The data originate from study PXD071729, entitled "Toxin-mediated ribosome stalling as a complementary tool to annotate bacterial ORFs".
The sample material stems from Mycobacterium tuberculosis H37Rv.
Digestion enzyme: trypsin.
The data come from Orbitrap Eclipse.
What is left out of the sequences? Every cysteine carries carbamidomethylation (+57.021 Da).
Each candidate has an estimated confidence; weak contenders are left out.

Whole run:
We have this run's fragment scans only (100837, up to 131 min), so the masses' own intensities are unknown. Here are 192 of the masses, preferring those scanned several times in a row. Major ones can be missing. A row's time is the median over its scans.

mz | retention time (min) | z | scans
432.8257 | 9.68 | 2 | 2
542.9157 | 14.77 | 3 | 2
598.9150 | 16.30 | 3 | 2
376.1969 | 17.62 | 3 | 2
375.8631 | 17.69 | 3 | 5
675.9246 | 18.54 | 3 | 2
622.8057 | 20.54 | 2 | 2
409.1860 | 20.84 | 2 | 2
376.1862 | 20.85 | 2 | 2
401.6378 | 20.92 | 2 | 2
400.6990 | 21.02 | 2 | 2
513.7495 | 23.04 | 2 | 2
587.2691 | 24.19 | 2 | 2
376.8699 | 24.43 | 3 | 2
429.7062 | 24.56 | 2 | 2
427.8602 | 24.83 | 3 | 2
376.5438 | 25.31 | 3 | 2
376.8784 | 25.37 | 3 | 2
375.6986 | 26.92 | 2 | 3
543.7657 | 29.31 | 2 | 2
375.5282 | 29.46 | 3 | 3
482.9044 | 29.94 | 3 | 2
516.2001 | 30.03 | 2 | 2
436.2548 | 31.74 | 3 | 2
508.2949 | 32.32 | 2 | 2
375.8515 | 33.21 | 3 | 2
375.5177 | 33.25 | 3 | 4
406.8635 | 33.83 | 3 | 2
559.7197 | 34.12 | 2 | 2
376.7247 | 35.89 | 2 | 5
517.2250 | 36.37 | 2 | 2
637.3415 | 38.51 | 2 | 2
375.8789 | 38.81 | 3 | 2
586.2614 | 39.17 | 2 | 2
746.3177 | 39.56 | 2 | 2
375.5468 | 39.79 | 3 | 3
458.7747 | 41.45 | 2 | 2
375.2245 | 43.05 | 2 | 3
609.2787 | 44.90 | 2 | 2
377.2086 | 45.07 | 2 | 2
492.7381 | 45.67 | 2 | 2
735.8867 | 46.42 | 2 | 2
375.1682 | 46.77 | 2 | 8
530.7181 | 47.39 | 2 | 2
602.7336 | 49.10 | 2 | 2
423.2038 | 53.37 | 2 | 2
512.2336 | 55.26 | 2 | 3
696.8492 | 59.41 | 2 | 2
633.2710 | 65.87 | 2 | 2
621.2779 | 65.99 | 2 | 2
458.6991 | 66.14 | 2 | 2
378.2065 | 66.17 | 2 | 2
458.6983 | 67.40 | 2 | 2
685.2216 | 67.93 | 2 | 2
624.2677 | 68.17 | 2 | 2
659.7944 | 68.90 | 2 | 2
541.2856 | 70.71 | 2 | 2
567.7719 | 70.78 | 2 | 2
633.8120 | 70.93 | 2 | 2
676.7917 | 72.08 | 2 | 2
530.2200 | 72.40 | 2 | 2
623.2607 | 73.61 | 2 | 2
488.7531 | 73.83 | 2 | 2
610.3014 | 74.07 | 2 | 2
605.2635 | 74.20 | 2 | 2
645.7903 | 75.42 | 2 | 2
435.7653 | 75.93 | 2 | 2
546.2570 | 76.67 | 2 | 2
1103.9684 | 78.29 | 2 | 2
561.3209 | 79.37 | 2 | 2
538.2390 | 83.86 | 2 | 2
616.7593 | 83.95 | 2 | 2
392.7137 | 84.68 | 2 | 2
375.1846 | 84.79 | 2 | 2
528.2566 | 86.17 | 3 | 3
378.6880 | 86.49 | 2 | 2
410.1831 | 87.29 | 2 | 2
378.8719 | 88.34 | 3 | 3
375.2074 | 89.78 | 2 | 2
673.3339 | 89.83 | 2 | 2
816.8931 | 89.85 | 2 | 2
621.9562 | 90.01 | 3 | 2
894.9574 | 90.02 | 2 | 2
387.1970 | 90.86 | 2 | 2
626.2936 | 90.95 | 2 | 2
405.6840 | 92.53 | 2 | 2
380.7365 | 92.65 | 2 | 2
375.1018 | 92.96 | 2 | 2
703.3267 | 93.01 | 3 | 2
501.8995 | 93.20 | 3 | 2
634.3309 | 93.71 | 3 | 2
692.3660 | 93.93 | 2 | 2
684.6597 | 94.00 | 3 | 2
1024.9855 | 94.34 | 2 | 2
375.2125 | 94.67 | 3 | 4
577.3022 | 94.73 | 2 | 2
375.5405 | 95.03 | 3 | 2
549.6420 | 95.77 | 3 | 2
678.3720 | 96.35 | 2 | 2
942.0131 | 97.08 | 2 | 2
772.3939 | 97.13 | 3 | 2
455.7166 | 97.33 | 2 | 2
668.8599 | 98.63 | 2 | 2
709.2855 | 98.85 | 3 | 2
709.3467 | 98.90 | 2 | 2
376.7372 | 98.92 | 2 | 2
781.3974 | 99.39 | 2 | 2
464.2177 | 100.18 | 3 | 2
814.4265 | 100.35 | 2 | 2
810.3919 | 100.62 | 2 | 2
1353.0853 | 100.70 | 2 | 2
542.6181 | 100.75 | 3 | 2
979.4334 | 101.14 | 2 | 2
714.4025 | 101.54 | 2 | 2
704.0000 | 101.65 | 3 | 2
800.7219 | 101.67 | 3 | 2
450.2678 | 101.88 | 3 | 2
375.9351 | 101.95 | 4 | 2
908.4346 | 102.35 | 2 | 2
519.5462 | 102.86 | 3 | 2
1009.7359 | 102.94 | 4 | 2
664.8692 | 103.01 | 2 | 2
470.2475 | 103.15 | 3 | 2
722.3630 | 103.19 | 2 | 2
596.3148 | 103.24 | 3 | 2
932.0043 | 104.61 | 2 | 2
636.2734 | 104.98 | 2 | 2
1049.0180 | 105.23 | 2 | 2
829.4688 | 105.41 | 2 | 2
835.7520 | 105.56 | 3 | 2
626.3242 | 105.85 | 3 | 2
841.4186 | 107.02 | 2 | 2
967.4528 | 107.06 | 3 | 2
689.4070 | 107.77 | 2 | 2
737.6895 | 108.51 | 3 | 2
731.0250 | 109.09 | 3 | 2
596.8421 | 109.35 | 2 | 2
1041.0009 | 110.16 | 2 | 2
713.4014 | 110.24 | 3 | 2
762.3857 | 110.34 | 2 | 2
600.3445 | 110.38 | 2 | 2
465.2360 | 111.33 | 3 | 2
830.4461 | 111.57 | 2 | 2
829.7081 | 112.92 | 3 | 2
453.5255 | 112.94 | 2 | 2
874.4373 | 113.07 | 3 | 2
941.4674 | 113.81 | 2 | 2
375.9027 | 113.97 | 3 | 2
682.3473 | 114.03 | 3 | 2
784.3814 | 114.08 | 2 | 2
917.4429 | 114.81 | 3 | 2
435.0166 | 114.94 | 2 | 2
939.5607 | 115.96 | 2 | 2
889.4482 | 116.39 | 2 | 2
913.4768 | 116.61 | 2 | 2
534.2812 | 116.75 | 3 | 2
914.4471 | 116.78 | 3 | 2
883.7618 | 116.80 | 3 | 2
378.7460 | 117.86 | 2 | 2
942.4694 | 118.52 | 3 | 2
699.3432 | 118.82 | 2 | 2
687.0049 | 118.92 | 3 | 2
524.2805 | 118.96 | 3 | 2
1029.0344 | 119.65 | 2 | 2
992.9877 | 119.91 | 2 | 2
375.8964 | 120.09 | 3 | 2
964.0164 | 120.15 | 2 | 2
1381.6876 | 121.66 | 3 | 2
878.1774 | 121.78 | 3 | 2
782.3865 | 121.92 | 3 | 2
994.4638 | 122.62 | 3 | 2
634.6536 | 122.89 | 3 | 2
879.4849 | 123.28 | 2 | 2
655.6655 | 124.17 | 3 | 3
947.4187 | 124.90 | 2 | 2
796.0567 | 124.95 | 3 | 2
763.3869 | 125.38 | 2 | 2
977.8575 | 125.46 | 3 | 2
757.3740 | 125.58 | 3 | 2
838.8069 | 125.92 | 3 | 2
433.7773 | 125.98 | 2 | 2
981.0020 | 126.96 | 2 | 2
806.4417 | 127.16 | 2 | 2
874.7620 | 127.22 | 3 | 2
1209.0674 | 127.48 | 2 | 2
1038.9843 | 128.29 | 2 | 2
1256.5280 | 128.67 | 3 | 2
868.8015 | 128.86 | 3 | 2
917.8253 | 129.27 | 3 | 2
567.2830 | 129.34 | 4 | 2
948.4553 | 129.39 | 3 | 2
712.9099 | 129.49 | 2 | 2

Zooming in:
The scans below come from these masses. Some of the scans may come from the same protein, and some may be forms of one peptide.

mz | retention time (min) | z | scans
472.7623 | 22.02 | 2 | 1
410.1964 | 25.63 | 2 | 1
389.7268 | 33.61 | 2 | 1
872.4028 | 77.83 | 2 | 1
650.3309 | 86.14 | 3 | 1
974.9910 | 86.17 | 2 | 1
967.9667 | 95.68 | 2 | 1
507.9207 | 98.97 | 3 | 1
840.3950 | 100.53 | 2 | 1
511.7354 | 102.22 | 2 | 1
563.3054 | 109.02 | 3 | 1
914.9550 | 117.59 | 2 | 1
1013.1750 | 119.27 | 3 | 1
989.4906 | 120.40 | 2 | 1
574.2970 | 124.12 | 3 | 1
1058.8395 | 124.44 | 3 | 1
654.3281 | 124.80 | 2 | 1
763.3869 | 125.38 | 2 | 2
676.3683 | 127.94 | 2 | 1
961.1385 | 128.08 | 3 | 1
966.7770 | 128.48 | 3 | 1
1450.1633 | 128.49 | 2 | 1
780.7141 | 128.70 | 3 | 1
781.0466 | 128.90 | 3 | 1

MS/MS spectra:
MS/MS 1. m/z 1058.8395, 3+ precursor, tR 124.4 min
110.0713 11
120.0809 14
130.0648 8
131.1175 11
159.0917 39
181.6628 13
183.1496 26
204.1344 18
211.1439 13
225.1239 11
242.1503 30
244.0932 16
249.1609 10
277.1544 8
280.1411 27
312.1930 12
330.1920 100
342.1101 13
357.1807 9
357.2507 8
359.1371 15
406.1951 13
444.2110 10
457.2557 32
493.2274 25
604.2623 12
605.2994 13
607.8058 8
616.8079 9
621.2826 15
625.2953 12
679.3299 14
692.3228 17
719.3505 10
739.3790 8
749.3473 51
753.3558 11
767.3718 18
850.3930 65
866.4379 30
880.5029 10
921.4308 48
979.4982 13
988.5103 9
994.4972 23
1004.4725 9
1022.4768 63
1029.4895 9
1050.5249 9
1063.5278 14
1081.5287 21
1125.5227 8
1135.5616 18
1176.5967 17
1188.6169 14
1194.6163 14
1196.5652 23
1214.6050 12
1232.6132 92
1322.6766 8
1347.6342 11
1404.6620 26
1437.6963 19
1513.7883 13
Labelled peaks: 1232.61 = y13, 850.39 = y9, 1022.48 = y11, 749.35 = y8, 921.43 = y10, 159.09 = imm. W, 242.15 = b2, 866.44 = b8, 183.15 = internal PL-CO, 1404.66 = y15, 493.23 = y5, 994.50 = b9, 1081.53 = b10, 1437.70 = b13, 1135.56 = y12, 767.37 = b7, 204.13 = y2, 1176.60 = b11-H2O, 692.32 = y7, 244.09 = internal QD, 621.28 = y6, 359.14 = internal WGD, 1063.53 = b10-H2O, 1194.62 = b11, 120.08 = imm. F, 406.20 = y4, 211.14 = internal PL, 312.19 = internal PLT, 1214.61 = y13-H2O, 604.26 = y6-NH3, 1347.63 = y14, 110.07 = imm. H, 225.12 = b2-NH3, 719.35 = b13 2+, 444.21 = internal SLQD, 1004.47 = y11-H2O, 616.81 = y13 2+, 607.81 = y13-H2O 2+, 739.38 = a7, 1322.68 = b12
What it could be:
1. LQADTTHVQSLQDFWGDPLTATGAQSSDGK, firm, 99%
Protein: Siderophore exporter MmpL5 (mmpL5, P9WJV1)

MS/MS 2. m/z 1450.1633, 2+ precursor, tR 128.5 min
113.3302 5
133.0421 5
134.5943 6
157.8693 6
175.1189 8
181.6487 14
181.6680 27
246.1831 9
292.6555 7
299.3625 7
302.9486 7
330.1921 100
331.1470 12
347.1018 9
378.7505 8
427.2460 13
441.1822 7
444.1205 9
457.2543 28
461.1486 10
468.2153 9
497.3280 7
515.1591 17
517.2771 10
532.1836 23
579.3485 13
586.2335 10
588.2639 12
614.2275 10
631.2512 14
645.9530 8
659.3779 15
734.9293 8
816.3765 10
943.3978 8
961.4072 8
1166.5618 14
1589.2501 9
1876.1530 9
Labelled peaks: 532.18 = b5, 515.16 = b5-NH3, 631.25 = b6, 1166.56 = y10, 579.35 = y5, 331.15 = internal AVC, 588.26 = internal PDIFD, 461.15 = b4, 614.23 = b6-NH3, 444.12 = b4-NH3, 246.18 = y2, 347.10 = b3, 133.04 = a1
What it could be:
1. CEGNAVCLGIAPDIFDLDDEDYAVVK at M+1, good, 90%
Protein: Ferredoxin (fdxD, I6X7H4)

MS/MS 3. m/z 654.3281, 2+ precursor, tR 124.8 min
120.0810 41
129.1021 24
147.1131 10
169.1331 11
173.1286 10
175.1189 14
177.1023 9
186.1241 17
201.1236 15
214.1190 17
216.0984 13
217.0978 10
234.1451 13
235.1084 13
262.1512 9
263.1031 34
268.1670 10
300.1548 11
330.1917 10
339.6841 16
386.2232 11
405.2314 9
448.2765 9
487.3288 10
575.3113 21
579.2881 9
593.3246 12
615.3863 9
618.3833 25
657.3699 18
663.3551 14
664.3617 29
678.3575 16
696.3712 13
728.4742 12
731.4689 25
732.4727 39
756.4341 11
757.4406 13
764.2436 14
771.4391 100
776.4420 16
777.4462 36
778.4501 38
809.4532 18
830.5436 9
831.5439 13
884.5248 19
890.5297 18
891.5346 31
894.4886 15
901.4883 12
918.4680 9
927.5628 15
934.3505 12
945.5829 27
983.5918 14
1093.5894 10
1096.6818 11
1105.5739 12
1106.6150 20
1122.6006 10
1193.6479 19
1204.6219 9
Labelled peaks: -
What it could be: not identified
A peptide near this m/z would explain some peaks: AVPAAAQASVLVLPVAIESR (3+), giving 175.12 = y1, 262.15 = y2, 268.17 = b3, 575.31 = y5, 771.44 = y7, 884.52 = y8, 983.59 = y9

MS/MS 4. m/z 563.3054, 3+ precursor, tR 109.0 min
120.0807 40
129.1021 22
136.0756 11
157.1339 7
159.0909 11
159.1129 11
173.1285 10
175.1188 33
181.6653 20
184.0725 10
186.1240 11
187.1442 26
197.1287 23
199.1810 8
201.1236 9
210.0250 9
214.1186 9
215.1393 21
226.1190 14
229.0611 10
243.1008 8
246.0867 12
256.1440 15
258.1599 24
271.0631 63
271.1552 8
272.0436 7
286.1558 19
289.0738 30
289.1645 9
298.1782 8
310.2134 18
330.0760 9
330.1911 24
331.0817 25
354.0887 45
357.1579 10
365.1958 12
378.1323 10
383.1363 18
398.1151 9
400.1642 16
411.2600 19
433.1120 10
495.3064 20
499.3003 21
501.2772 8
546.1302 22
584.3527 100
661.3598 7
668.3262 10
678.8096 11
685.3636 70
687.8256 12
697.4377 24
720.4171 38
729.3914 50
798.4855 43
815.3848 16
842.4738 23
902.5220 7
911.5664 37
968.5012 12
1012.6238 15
Labelled peaks: 685.36 = y7, 720.42 = b6, 175.12 = y1, 495.31 = b4, 365.20 = b3-NH3, 968.50 = y9, 159.09 = imm. W, 668.33 = y7-NH3, 501.28 = y5
What it could be:
1. QRPIPQPWPSPASAR, good, 90%
Protein: Siderophore exporter MmpL5 (mmpL5, P9WJV1)
Probably mixed in: ITLTLPAIQR (2+), giving 215.14 = b2, 584.35 = y5, 697.44 = y6, 798.49 = y7, 911.57 = y8, 1012.62 = y9

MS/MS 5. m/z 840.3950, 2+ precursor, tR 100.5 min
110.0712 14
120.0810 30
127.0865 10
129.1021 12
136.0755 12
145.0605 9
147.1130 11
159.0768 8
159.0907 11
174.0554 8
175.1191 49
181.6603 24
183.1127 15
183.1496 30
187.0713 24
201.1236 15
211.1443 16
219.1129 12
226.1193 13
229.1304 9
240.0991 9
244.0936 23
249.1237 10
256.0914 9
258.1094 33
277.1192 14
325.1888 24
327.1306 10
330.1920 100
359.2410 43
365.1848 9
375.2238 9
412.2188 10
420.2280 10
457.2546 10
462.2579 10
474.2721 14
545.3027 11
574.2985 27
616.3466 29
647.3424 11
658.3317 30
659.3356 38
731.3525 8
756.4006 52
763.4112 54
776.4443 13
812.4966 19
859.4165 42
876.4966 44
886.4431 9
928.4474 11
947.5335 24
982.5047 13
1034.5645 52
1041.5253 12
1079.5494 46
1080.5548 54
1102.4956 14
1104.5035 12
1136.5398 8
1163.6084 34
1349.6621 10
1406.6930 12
Labelled peaks: 763.41 = y7, 1034.56 = y10, 175.12 = y1, 876.50 = y8, 359.24 = y3, 1163.61 = y11, 258.11 = internal AAD, 120.08 = imm. F, 616.35 = y6, 947.53 = y9, 244.09 = internal GEG, 474.27 = y4, 1406.69 = y14, 545.30 = y5, 1349.66 = y13, 256.09 = b3-H2O, 229.13 = y2-NH3, 145.06 = b2
What it could be:
1. SGEGGEESALFAADLAR, firm, 99%
Protein: Peptide chain release factor 1 (prfA, P9WHG3)

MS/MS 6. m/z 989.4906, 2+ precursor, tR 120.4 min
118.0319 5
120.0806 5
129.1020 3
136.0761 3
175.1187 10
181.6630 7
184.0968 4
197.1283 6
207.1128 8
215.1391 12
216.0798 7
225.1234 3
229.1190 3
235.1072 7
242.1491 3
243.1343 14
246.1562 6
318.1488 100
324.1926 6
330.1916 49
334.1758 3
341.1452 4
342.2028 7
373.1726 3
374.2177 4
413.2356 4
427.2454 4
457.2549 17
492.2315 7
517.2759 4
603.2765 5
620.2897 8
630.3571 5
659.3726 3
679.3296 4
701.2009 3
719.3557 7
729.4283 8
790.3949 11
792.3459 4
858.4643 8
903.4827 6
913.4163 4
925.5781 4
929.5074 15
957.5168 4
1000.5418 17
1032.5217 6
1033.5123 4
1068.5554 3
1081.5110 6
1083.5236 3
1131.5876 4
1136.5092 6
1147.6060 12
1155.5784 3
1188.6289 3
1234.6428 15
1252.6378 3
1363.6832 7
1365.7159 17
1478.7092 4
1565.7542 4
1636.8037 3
Labelled peaks: 1000.54 = y10, 1234.64 = y12, 929.51 = y9, 243.13 = b2, 215.14 = a2, 1147.61 = y11, 175.12 = y1, 729.43 = y7, 858.46 = y8, 342.20 = b3, 1363.68 = y13, 246.16 = y2, 324.19 = b3-H2O, 630.36 = y6, 120.08 = imm. F, 1565.75 = y15, 413.24 = b4, 1478.71 = y14, 225.12 = b2-H2O, 373.17 = internal VASD, 242.15 = internal VAA
What it could be:
1. ELVASDESFAAEVAALEAR, firm, 99%
Protein: Peptide chain release factor 1 (prfA, P9WHG3)

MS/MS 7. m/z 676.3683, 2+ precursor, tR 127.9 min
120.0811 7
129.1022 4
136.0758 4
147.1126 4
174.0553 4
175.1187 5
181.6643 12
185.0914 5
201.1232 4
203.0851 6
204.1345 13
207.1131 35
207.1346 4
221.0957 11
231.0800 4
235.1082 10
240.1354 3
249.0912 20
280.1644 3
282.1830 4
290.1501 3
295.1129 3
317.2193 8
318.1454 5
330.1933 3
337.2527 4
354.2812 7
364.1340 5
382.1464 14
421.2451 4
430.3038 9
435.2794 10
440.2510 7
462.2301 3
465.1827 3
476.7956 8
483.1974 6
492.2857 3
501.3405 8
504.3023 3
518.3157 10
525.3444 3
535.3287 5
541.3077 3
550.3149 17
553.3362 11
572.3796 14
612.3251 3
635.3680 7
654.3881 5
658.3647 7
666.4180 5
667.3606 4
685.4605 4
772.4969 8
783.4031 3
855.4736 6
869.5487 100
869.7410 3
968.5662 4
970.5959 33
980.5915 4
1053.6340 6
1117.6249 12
Labelled peaks: 869.55 = y9, 207.11 = a2, 970.60 = y10, 249.09 = internal M(ox)T, 550.31 = y11-H2O 2+, 382.15 = b3, 572.38 = y6, 204.13 = y2, 1117.62 = y11, 221.10 = internal M(ox)T-CO, 553.34 = internal PSIAAL, 235.11 = b2, 435.28 = y9 2+, 430.30 = y4, 317.22 = y3, 501.34 = y5, 476.80 = y10-H2O 2+, 772.50 = y8, 440.25 = internal PSIAA, 120.08 = imm. F, 483.20 = b4, 1053.63 = y11-CH4SO, 318.15 = b3-CH4SO, 185.09 = internal PS, 364.13 = b3-H2O, 685.46 = y7, 201.12 = internal SI, 231.08 = internal M(ox)T-H2O, 129.10 = y1-H2O, 147.11 = y1, 667.36 = prec-H2O 2+, 295.11 = internal FM(ox), 465.18 = b4-H2O
What it could be:
1. SFM(ox)TPSIAALLGK, firm, 99%
Protein: Siderophore exporter MmpL5 (mmpL5, P9WJV1)

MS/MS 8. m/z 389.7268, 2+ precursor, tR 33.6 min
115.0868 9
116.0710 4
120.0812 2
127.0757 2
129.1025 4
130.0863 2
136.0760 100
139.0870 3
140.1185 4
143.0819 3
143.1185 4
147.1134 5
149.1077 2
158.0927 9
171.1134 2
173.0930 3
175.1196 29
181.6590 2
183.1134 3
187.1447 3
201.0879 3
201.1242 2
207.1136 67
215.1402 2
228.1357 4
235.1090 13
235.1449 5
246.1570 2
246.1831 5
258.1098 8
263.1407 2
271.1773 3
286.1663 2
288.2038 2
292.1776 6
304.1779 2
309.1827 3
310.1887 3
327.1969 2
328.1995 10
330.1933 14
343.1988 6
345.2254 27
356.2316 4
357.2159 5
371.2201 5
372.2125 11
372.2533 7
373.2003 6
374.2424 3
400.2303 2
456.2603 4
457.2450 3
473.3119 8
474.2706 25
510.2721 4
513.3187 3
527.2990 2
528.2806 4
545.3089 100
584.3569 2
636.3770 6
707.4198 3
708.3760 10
Labelled peaks: 136.08 = imm. Y, 115.09 = a2, 473.31 = y4, 636.38 = y5, 357.22 = y3-NH3, 147.11 = y1, 246.18 = y2, 356.23 = y3-H2O, 129.10 = y1-H2O, 374.24 = y3, 707.42 = y6, 143.08 = b2, 130.09 = y1-NH3
What it could be:
1. AAYVQVK, firm, 99%
Protein: Siderophore exporter MmpL5 (mmpL5, P9WJV1)
Probably mixed in: AYAEGLR (2+), giving 175.12 = y1, 235.11 = b2, 288.20 = y2, 345.23 = y3, 474.27 = y4, 545.31 = y5, 708.38 = y6

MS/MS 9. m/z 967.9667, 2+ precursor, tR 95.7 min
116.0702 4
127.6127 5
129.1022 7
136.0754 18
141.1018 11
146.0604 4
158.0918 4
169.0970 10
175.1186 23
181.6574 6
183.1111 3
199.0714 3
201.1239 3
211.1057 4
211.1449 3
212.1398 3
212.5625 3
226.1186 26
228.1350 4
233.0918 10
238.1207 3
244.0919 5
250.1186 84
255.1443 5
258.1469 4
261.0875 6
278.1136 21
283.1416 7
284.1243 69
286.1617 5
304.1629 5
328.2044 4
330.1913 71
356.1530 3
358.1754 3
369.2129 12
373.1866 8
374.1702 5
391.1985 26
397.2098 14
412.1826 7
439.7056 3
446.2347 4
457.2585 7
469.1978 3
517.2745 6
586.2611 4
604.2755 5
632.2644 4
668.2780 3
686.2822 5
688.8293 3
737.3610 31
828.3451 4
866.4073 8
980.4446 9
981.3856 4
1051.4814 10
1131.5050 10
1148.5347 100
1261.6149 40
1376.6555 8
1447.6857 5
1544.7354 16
Labelled peaks: 1148.53 = y11, 250.12 = a2, 284.12 = internal PAD, 1261.61 = y12, 737.36 = y7, 391.20 = b3, 175.12 = y1, 278.11 = b2, 136.08 = imm. Y, 1544.74 = y15, 397.21 = internal LPAD, 141.10 = internal PA-CO, 1051.48 = y10, 169.10 = internal PA, 1131.51 = y11-NH3, 980.44 = y9, 1376.66 = y13, 373.19 = b3-H2O, 866.41 = y8, 412.18 = internal PANE, 283.14 = internal PAN, 261.09 = b2-NH3, 517.27 = y5, 374.17 = b3-NH3, 304.16 = y2, 244.09 = internal NE, 1447.69 = y14, 632.26 = internal PANEGY, 158.09 = y1-NH3, 446.23 = y4, 211.14 = internal LP, 688.83 = y13 2+, 358.18 = y3-NH3
What it could be:
1. NYLPADLPANEGYAAAER, firm, 99%
Protein: Siderophore exporter MmpL5 (mmpL5, P9WJV1)

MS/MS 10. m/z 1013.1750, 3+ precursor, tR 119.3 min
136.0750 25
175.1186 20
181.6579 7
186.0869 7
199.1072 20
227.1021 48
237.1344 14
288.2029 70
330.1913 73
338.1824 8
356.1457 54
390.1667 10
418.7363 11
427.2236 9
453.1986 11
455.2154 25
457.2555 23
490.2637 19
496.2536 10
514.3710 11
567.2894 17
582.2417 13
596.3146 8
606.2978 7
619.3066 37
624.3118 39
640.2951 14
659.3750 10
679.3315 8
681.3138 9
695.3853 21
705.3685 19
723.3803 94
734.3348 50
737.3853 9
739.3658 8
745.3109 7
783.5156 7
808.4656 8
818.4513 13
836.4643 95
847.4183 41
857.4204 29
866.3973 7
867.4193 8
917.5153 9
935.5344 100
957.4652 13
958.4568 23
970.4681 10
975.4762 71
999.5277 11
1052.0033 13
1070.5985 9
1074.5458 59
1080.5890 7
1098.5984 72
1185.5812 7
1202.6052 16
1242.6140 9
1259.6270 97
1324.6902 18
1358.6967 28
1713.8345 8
Labelled peaks: 935.53 = b10, 1259.63 = y11, 836.46 = b9, 723.38 = b8, 1098.60 = b11, 975.48 = y8, 288.20 = y2, 1074.55 = y9, 356.15 = internal EPE, 734.33 = y6, 227.10 = internal PE, 847.42 = y7, 624.31 = b7, 619.31 = y5, 857.42 = y15 2+, 1358.70 = y12, 455.22 = internal PEEV, 136.08 = imm. Y, 958.46 = y8-NH3, 695.39 = a8, 199.11 = internal PE-CO, 175.12 = y1, 490.26 = y4, 705.37 = b8-H2O, 1324.69 = b13, 567.29 = b6, 1202.61 = y10, 237.13 = b2, 640.30 = internal PEEVGQ, 957.47 = y8-H2O, 818.45 = b9-H2O, 582.24 = internal PEPEE, 1052.00 = y18 2+, 418.74 = b9 2+, 453.20 = internal PEPE, 496.25 = b5, 970.47 = y17 2+, 390.17 = internal YPE, 681.31 = internal PEPEEV, 917.52 = b10-H2O, 1070.60 = a11, 1713.83 = y15, 808.47 = a9, 596.31 = a7, 338.18 = b3, 1080.59 = b11-H2O, 1185.58 = y10-NH3, 186.09 = internal GQ, 606.30 = b7-H2O
What it could be:
1. VHTSAAGVLVYPEPEEVGQVQIDESDLR, firm, 98%
Protein: Peptide chain release factor 1 (prfA, P9WHG3)

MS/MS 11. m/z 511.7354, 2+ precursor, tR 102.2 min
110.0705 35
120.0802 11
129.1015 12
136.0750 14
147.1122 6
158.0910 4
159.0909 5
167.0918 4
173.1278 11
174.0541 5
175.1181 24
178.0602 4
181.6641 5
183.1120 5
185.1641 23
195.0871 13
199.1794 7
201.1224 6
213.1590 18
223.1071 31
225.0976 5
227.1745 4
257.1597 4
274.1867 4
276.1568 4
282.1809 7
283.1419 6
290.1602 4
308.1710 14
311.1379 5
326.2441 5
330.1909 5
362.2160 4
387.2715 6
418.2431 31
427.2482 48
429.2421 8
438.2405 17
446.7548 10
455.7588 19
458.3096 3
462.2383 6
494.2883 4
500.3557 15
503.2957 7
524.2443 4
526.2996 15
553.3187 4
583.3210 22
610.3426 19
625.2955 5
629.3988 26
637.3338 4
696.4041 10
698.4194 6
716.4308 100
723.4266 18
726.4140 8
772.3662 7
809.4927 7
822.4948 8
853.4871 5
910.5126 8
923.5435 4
Labelled peaks: 223.11 = a2, 136.08 = imm. Y, 129.10 = y1-H2O, 120.08 = imm. F, 772.37 = y5, 147.11 = y1, 462.24 = y3, 159.09 = imm. W, 625.30 = y4, 276.16 = y2
What it could be:
1. SYFYWEK, good, 90%
Protein: Siderophore exporter MmpL5 (mmpL5, P9WJV1) (or a close relative)

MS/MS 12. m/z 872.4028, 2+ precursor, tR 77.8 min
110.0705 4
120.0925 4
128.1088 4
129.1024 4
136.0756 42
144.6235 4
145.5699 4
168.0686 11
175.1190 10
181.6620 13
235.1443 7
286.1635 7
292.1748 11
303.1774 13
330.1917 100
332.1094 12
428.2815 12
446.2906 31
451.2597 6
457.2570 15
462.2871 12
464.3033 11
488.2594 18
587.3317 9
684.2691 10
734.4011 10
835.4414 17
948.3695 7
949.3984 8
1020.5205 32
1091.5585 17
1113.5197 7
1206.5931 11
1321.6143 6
Labelled peaks: 136.08 = imm. Y, 1020.52 = y10, 488.26 = y5, 835.44 = y8, 1091.56 = y11, 332.11 = internal TDD, 1206.59 = y12, 175.12 = y1, 734.40 = y7, 587.33 = y6, 1321.61 = y13
What it could be:
1. TGYTDDAGQTFVGAANR, firm, 99%
Protein: D-alanyl-D-alanine carboxypeptidase DacB1 (dacB1, O53380)

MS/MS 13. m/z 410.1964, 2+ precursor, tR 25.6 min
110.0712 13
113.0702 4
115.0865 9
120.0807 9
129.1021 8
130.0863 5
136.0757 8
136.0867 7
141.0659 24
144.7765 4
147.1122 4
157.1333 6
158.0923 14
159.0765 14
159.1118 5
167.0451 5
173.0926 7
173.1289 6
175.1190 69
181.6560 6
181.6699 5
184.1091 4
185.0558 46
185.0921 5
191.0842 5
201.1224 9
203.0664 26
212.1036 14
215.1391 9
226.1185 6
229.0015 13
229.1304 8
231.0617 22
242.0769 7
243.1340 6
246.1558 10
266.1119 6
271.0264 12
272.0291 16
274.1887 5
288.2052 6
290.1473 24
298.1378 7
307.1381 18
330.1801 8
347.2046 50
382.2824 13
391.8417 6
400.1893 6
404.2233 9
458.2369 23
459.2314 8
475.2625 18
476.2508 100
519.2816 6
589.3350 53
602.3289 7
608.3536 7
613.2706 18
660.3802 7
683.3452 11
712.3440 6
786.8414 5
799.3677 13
Labelled peaks: 476.25 = y4, 175.12 = y1, 589.34 = y5, 347.20 = y3, 203.07 = a2, 458.24 = y4-H2O, 231.06 = b2, 158.09 = y1-NH3, 246.16 = y2, 215.14 = internal LE-CO, 229.13 = y2-NH3, 330.18 = y3-NH3, 173.09 = internal TA, 243.13 = internal LE
What it could be:
1. DDLETAR, firm, 99%
Protein: Peptide chain release factor 1 (prfA, P9WHG3)

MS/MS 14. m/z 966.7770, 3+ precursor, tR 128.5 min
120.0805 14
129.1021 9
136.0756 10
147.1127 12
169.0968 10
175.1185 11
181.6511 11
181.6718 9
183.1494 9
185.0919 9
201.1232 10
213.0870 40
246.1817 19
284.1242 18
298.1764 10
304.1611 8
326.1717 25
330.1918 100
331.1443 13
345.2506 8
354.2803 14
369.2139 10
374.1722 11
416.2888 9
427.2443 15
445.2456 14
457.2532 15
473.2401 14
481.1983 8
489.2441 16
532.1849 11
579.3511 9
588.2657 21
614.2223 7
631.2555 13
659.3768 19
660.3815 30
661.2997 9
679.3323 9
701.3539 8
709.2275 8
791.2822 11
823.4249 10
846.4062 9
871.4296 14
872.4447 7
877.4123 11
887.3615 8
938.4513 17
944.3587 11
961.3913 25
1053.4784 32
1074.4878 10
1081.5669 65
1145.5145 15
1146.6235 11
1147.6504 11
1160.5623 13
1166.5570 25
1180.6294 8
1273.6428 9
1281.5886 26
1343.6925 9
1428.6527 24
Labelled peaks: 1053.48 = y9, 1281.59 = y11, 961.39 = b9, 326.17 = internal PDI, 1166.56 = y10, 1428.65 = y12, 588.27 = internal PDIFD, 246.18 = y2, 284.12 = internal APD, 938.45 = y8, 1145.51 = b11, 473.24 = internal PDIF, 120.08 = imm. F, 631.26 = b6, 331.14 = internal AVC, 147.11 = y1, 877.41 = y15 2+, 791.28 = b7, 532.18 = b5, 944.36 = b9-NH3, 136.08 = imm. Y, 1074.49 = b10, 823.42 = y7, 129.10 = y1-H2O, 579.35 = y5, 416.29 = y4, 701.35 = internal PDIFDL, 345.25 = y3, 614.22 = b6-NH3
What it could be:
1. CEGNAVCLGIAPDIFDLDDEDYAVVK, firm, 99%
Protein: Ferredoxin (fdxD, I6X7H4)

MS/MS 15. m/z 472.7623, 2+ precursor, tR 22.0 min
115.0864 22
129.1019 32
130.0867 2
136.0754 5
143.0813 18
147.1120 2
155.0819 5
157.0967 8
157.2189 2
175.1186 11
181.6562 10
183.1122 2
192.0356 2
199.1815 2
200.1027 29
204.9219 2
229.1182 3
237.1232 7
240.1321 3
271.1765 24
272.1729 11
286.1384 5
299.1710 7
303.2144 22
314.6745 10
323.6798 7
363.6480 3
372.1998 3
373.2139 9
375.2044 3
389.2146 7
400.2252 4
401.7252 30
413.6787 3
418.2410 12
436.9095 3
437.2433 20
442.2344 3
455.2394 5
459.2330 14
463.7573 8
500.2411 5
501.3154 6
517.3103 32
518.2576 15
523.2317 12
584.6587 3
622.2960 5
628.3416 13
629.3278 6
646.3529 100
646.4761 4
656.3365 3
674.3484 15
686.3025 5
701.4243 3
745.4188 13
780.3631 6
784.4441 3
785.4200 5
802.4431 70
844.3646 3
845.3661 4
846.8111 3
Labelled peaks: 646.35 = y5, 802.44 = y7, 129.10 = y1-H2O, 517.31 = y4, 401.73 = y7 2+, 200.10 = b3, 271.18 = a4, 115.09 = a2, 303.21 = y2, 437.24 = y8 2+, 143.08 = b2, 628.34 = y5-H2O, 745.42 = y6, 418.24 = y3, 314.67 = y5-H2O 2+, 373.21 = y6 2+, 463.76 = prec-H2O 2+, 157.10 = internal GV, 323.68 = y5 2+, 299.17 = b4, 629.33 = y5-NH3, 785.42 = y7-NH3, 286.14 = internal GVE, 229.12 = internal VE, 147.11 = y1, 130.09 = y1-NH3
What it could be:
1. AAGVEVDRK, firm, 99%
Protein: Large ribosomal subunit protein bL20 (rplT, P9WHC5)

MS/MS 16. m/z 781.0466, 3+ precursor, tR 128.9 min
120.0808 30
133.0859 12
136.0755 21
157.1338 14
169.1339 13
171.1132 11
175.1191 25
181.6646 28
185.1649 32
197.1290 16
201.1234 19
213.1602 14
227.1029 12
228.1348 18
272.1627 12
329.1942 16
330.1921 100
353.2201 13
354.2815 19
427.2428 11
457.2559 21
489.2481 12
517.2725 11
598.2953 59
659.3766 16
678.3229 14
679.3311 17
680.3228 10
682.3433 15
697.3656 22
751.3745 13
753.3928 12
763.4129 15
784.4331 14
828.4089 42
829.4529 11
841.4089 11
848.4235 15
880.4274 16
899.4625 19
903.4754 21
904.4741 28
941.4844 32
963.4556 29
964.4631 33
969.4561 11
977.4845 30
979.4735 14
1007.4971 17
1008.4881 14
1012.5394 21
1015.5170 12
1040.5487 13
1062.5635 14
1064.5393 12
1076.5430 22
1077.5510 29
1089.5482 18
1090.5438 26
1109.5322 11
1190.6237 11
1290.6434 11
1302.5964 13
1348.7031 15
Labelled peaks: 977.48 = y8, 201.12 = a2, 880.43 = y7, 751.37 = y6, 489.25 = y8 2+
What it could be:
1. LDTLMPQLTAMM(ox)PEMIQTMK at M+2, speculative, 15%
2. LDTLMPQLTAM(ox)MPEMIQTMK at M+2, speculative, 15%
3. LDTLM(ox)PQLTAMMPEMIQTMK at M+2, speculative, 10%
4. another sequence or form, tentative, 60%
Protein: Siderophore exporter MmpL5 (mmpL5, P9WJV1), if the peptide is right

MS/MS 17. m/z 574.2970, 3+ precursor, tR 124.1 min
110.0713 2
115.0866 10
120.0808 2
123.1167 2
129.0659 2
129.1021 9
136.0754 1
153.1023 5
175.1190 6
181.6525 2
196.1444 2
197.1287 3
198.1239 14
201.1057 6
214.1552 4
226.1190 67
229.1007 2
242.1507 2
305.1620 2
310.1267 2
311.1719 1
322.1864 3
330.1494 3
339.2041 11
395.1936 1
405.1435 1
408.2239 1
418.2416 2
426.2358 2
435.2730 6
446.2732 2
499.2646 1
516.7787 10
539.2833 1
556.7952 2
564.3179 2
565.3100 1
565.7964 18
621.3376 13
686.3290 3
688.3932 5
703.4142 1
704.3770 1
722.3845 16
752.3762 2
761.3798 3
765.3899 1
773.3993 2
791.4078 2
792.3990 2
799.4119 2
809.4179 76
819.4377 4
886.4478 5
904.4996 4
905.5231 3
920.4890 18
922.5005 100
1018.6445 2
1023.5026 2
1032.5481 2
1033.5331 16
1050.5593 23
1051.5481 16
Labelled peaks: 175.12 = y1, 886.45 = y7, 761.38 = y12 2+, 686.33 = y5, 1023.50 = y8, 110.07 = imm. H, 752.38 = y12-H2O 2+, 799.41 = y6, 136.08 = imm. Y, 311.17 = b3-H2O
What it could be:
1. AKEQQLHSLNYAYR, good, 90%
Protein: Large ribosomal subunit protein bL20 (rplT, P9WHC5)

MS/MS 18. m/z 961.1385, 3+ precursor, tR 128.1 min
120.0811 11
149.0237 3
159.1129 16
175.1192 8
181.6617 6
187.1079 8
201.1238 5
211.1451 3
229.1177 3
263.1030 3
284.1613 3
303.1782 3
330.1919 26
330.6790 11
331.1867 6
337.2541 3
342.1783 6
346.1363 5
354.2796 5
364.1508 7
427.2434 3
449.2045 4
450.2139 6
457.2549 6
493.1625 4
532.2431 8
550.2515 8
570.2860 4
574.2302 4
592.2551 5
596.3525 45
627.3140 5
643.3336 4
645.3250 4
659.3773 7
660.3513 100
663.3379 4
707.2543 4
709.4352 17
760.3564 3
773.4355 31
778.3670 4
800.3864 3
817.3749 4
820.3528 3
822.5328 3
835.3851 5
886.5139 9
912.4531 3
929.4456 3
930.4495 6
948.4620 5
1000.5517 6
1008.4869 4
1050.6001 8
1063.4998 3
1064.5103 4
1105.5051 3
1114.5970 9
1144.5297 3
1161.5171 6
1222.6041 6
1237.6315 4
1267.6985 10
Labelled peaks: 660.35 = y5, 596.35 = y5-CH4SO, 773.44 = y6, 709.44 = y6-CH4SO, 159.11 = a2, 330.68 = y5 2+, 120.08 = imm. F, 1114.60 = y9, 886.51 = y7, 532.24 = b5-H2O, 175.12 = y1, 550.25 = b5, 187.11 = b2, 364.15 = internal FDT, 450.21 = y3, 342.18 = internal INN, 201.12 = internal LD-CO, 835.39 = b8, 948.46 = b9, 449.20 = b4, 493.16 = internal M(ox)TED, 645.33 = b6-H2O, 817.37 = b8-H2O, 778.37 = b7, 663.34 = b6, 303.18 = y2, 760.36 = b7-H2O, 229.12 = internal LD, 211.15 = internal LP, 263.10 = internal FD, 1063.50 = b10
What it could be:
1. SVFDTLDGIDVM(ox)TEDINNLLPLM(ox)QR, firm, 99%
Protein: Siderophore exporter MmpL5 (mmpL5, P9WJV1)

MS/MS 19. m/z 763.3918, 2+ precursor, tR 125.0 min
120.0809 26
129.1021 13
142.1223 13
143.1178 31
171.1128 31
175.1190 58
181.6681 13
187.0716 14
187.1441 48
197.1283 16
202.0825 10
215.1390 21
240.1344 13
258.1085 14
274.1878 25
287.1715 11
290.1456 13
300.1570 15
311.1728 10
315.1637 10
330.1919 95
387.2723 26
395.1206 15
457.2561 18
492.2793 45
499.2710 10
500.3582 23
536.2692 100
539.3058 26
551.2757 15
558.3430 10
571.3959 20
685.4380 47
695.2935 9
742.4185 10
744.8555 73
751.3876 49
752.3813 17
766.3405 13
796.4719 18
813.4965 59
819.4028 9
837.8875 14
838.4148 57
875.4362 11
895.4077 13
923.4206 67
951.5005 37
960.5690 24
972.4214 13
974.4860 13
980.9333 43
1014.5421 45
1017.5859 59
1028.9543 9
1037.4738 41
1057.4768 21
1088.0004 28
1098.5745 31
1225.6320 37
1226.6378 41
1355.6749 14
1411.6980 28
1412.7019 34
Labelled peaks: 175.12 = y1, 838.41 = y8, 751.39 = y7, 1226.64 = y11, 951.50 = y9, 171.11 = b2, 143.12 = a2, 1098.57 = y10, 539.31 = y5, 120.08 = imm. F, 274.19 = y2, 300.16 = b3, 1355.67 = y12
What it could be:
1. GLEQFLSPDGHAVR, firm, 99%
Protein: Siderophore exporter MmpL5 (mmpL5, P9WJV1)

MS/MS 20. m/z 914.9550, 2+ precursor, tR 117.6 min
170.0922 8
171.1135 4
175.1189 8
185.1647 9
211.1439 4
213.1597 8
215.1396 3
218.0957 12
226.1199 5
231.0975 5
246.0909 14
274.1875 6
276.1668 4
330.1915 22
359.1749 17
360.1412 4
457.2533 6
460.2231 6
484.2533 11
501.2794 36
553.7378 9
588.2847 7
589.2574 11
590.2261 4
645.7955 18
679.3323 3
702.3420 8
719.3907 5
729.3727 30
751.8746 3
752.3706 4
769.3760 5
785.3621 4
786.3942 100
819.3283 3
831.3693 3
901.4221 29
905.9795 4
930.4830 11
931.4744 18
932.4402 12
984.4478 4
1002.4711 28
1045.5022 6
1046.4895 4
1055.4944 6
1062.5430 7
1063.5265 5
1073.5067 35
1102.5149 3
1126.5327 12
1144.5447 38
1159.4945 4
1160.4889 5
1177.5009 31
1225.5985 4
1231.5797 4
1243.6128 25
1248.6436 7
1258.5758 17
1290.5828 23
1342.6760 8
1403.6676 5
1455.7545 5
Labelled peaks: 930.48 = y9, 175.12 = y1, 1045.50 = y10, 1231.58 = y12, 1102.51 = y11
What it could be:
1. FIISHEGDPMSQAGIAR, fair, 80%
2. another sequence or form, speculative, 20%
Protein: Siderophore exporter MmpL5 (mmpL5, P9WJV1), if the peptide is right
Probably mixed in: NM(ox)ITGAAQMDGAILVVAATDGPMPQTR (3+), giving 276.17 = y2, 501.28 = y4, 729.37 = y6, 786.39 = y7, 901.42 = y8, 1002.47 = y9, 1073.51 = y10, 1144.54 = y11, 1177.50 = b12, 1243.61 = y12, 1290.58 = b13, 1342.68 = y13, 1403.67 = b14, 1455.75 = y14

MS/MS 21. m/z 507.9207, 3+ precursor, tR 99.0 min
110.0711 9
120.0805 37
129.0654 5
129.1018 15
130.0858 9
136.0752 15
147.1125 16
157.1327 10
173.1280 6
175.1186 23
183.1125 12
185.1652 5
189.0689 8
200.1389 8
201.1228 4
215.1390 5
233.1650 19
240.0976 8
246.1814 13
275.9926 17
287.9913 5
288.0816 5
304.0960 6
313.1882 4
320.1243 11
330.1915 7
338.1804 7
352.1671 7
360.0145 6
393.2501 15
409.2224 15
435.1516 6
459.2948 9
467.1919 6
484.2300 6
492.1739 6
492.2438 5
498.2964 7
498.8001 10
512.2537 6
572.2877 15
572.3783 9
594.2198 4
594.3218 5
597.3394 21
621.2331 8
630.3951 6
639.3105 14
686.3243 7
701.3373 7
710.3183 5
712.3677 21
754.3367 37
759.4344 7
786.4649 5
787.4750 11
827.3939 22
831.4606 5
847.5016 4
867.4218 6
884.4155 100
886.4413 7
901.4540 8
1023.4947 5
Compared with scan 17, the neutral mass is about 199.13 Da lighter. Recurring here: that scan's y1, y5, y7 and y8.
Labelled peaks: 175.12 = y1, 572.29 = y4, 136.08 = imm. Y, 409.22 = y3, 110.07 = imm. H, 240.10 = b2-H2O, 338.18 = y2, 886.44 = y7, 686.32 = y5, 512.25 = y8 2+, 1023.49 = y8
What it could be:
1. EQQLHSLNYAYR, firm, 99%
Protein: Large ribosomal subunit protein bL20 (rplT, P9WHC5)
Probably mixed in: MGDDGFFVK (2+), giving 147.11 = y1, 189.07 = b2, 246.18 = y2, 304.10 = b3, 393.25 = y3, 597.34 = y5, 712.37 = y6, 827.39 = y7, 884.42 = y8

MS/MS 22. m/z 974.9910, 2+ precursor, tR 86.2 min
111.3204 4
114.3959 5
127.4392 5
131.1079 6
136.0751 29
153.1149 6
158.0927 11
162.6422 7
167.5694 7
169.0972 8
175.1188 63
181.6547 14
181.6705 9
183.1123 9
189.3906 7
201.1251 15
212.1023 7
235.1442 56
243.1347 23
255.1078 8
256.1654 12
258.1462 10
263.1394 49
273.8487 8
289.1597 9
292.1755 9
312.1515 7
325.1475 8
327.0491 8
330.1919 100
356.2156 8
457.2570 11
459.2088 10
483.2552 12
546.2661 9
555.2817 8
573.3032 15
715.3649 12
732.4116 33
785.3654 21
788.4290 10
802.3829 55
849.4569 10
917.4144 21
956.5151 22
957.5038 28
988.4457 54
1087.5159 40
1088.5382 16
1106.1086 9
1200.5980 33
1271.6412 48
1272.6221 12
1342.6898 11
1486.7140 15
Labelled peaks: 175.12 = y1, 235.14 = a2, 802.38 = y7, 988.45 = y9, 263.14 = b2, 1271.64 = y12, 1087.52 = y10, 1200.60 = y11, 136.08 = imm. Y, 917.41 = y8, 785.37 = y7-NH3, 1486.71 = y15, 201.13 = internal VT, 256.17 = internal AAL, 715.36 = y14 2+, 1342.69 = y13, 158.09 = y1-NH3, 258.15 = internal VTG, 183.11 = internal VT-H2O, 546.27 = y5
What it could be:
1. VYVTGSAALVADQQQAGDR, firm, 99%
Protein: Siderophore exporter MmpL5 (mmpL5, P9WJV1)

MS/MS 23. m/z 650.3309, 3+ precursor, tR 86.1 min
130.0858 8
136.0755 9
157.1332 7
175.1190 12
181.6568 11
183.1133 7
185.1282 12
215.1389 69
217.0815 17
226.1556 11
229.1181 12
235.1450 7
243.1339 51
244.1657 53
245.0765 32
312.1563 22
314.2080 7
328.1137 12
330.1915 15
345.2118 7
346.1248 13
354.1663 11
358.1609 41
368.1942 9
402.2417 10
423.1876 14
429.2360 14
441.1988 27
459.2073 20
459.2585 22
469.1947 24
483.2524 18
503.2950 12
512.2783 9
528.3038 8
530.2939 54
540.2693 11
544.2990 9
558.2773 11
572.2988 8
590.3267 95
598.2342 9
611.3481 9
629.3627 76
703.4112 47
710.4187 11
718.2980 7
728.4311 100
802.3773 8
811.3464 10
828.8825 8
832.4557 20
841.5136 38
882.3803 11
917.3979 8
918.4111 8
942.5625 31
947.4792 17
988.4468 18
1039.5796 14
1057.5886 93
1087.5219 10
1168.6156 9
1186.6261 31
Same neutral mass as scan 22, in a different charge state and at about the same time. Shared peaks include scan 22's y1, y7, y8, y9 and y10.
Labelled peaks: 459.21 = y8 2+, 988.45 = y9, 175.12 = y1, 1087.52 = y10, 136.08 = imm. Y, 917.40 = y8, 802.38 = y7, 235.15 = a2
What it could be:
1. VYVTGSAALVADQQQAGDR, good, 90%
Protein: Siderophore exporter MmpL5 (mmpL5, P9WJV1)
Probably mixed in: IEDTLVVAGGTPK (2+), giving 243.13 = b2, 244.17 = y2, 345.21 = y3, 358.16 = b3, 459.26 = y5, 530.29 = y6, 629.36 = y7, 728.43 = y8, 841.51 = y9, 942.56 = y10, 1057.59 = y11, 1186.63 = y12

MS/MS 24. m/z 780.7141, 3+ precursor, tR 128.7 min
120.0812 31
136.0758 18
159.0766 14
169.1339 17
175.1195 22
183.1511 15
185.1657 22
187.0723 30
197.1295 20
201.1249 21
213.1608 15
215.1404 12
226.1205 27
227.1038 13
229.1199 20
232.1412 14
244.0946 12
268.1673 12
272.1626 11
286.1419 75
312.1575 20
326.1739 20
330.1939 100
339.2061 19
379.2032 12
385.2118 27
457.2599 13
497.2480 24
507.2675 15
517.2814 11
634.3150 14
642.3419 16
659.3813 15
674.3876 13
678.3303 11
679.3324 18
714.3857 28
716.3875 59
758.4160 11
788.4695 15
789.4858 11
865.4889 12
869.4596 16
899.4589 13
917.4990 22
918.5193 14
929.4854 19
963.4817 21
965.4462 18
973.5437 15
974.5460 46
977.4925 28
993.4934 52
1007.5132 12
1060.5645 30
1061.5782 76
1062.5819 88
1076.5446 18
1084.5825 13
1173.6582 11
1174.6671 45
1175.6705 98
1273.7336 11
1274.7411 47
Labelled peaks: 993.49 = y8, 497.25 = y8 2+, 201.12 = a2, 312.16 = b3-H2O, 229.12 = b2, 929.49 = y8-CH4SO, 507.27 = y4, 1084.58 = b10, 379.20 = y3
What it could be:
1. LDTLMPQLTAMMPEM(ox)IQTMK at M+1, tentative, 60%
2. another sequence or form, tentative, 40%
Protein: Siderophore exporter MmpL5 (mmpL5, P9WJV1), if the peptide is right

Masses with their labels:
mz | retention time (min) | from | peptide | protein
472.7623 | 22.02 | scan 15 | AAGVEVDRK | rplT
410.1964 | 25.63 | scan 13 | DDLETAR | prfA
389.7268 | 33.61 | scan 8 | AAYVQVK | mmpL5
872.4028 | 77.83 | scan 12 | TGYTDDAGQTFVGAANR | dacB1
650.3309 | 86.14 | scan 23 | VYVTGSAALVADQQQAGDR | mmpL5
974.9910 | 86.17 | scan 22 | VYVTGSAALVADQQQAGDR | mmpL5
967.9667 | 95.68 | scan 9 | NYLPADLPANEGYAAAER | mmpL5
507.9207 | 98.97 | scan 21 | EQQLHSLNYAYR | rplT
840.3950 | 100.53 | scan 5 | SGEGGEESALFAADLAR | prfA
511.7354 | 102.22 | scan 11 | SYFYWEK | mmpL5 (or a close relative)
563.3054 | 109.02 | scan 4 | QRPIPQPWPSPASAR | mmpL5
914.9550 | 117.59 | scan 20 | FIISHEGDPMSQAGIAR (uncertain) | mmpL5, if the peptide is right
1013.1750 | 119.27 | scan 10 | VHTSAAGVLVYPEPEEVGQVQIDESDLR | prfA
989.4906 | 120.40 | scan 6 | ELVASDESFAAEVAALEAR | prfA
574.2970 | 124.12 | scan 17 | AKEQQLHSLNYAYR | rplT
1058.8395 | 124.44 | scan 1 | LQADTTHVQSLQDFWGDPLTATGAQSSDGK | mmpL5
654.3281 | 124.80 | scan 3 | unknown | -
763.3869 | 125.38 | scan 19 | GLEQFLSPDGHAVR | mmpL5
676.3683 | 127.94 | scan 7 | SFM(ox)TPSIAALLGK | mmpL5
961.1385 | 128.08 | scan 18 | SVFDTLDGIDVM(ox)TEDINNLLPLM(ox)QR | mmpL5
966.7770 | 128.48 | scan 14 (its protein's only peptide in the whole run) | CEGNAVCLGIAPDIFDLDDEDYAVVK | fdxD (rests on one peptide)
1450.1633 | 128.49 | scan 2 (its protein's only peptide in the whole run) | CEGNAVCLGIAPDIFDLDDEDYAVVK at M+1 | fdxD (rests on one peptide)
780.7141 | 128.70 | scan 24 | LDTLMPQLTAMMPEM(ox)IQTMK at M+1 (uncertain) | mmpL5, if the peptide is right
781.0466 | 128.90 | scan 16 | LDTLMPQLTAMM(ox)PEMIQTMK at M+2 (only a guess) | mmpL5, if the peptide is right

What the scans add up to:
- Scans 1, 4, 7, 8, 9, 11, 18, 19, 22 and 23: 9 peptides of Siderophore exporter MmpL5 (mmpL5, P9WJV1). These scans cover residues 116-152, 184-202, 419-436, 583-589, 602-626, 704-717, 923-935 and 945-959 of its 964 residues. 1 of the peptides could also come from a close relative. Scans 16, 20 and 24 may belong here too.
- Scans 5, 6, 10 and 13: 4 peptides of Peptide chain release factor 1 (prfA, P9WHG3). These scans cover residues 59-84, 113-129 and 197-224 of its 357 residues.
- Scans 15, 17 and 21: 3 peptides of Large ribosomal subunit protein bL20 (rplT, P9WHC5). These scans cover residues 35-48 and 85-93 of its 129 residues.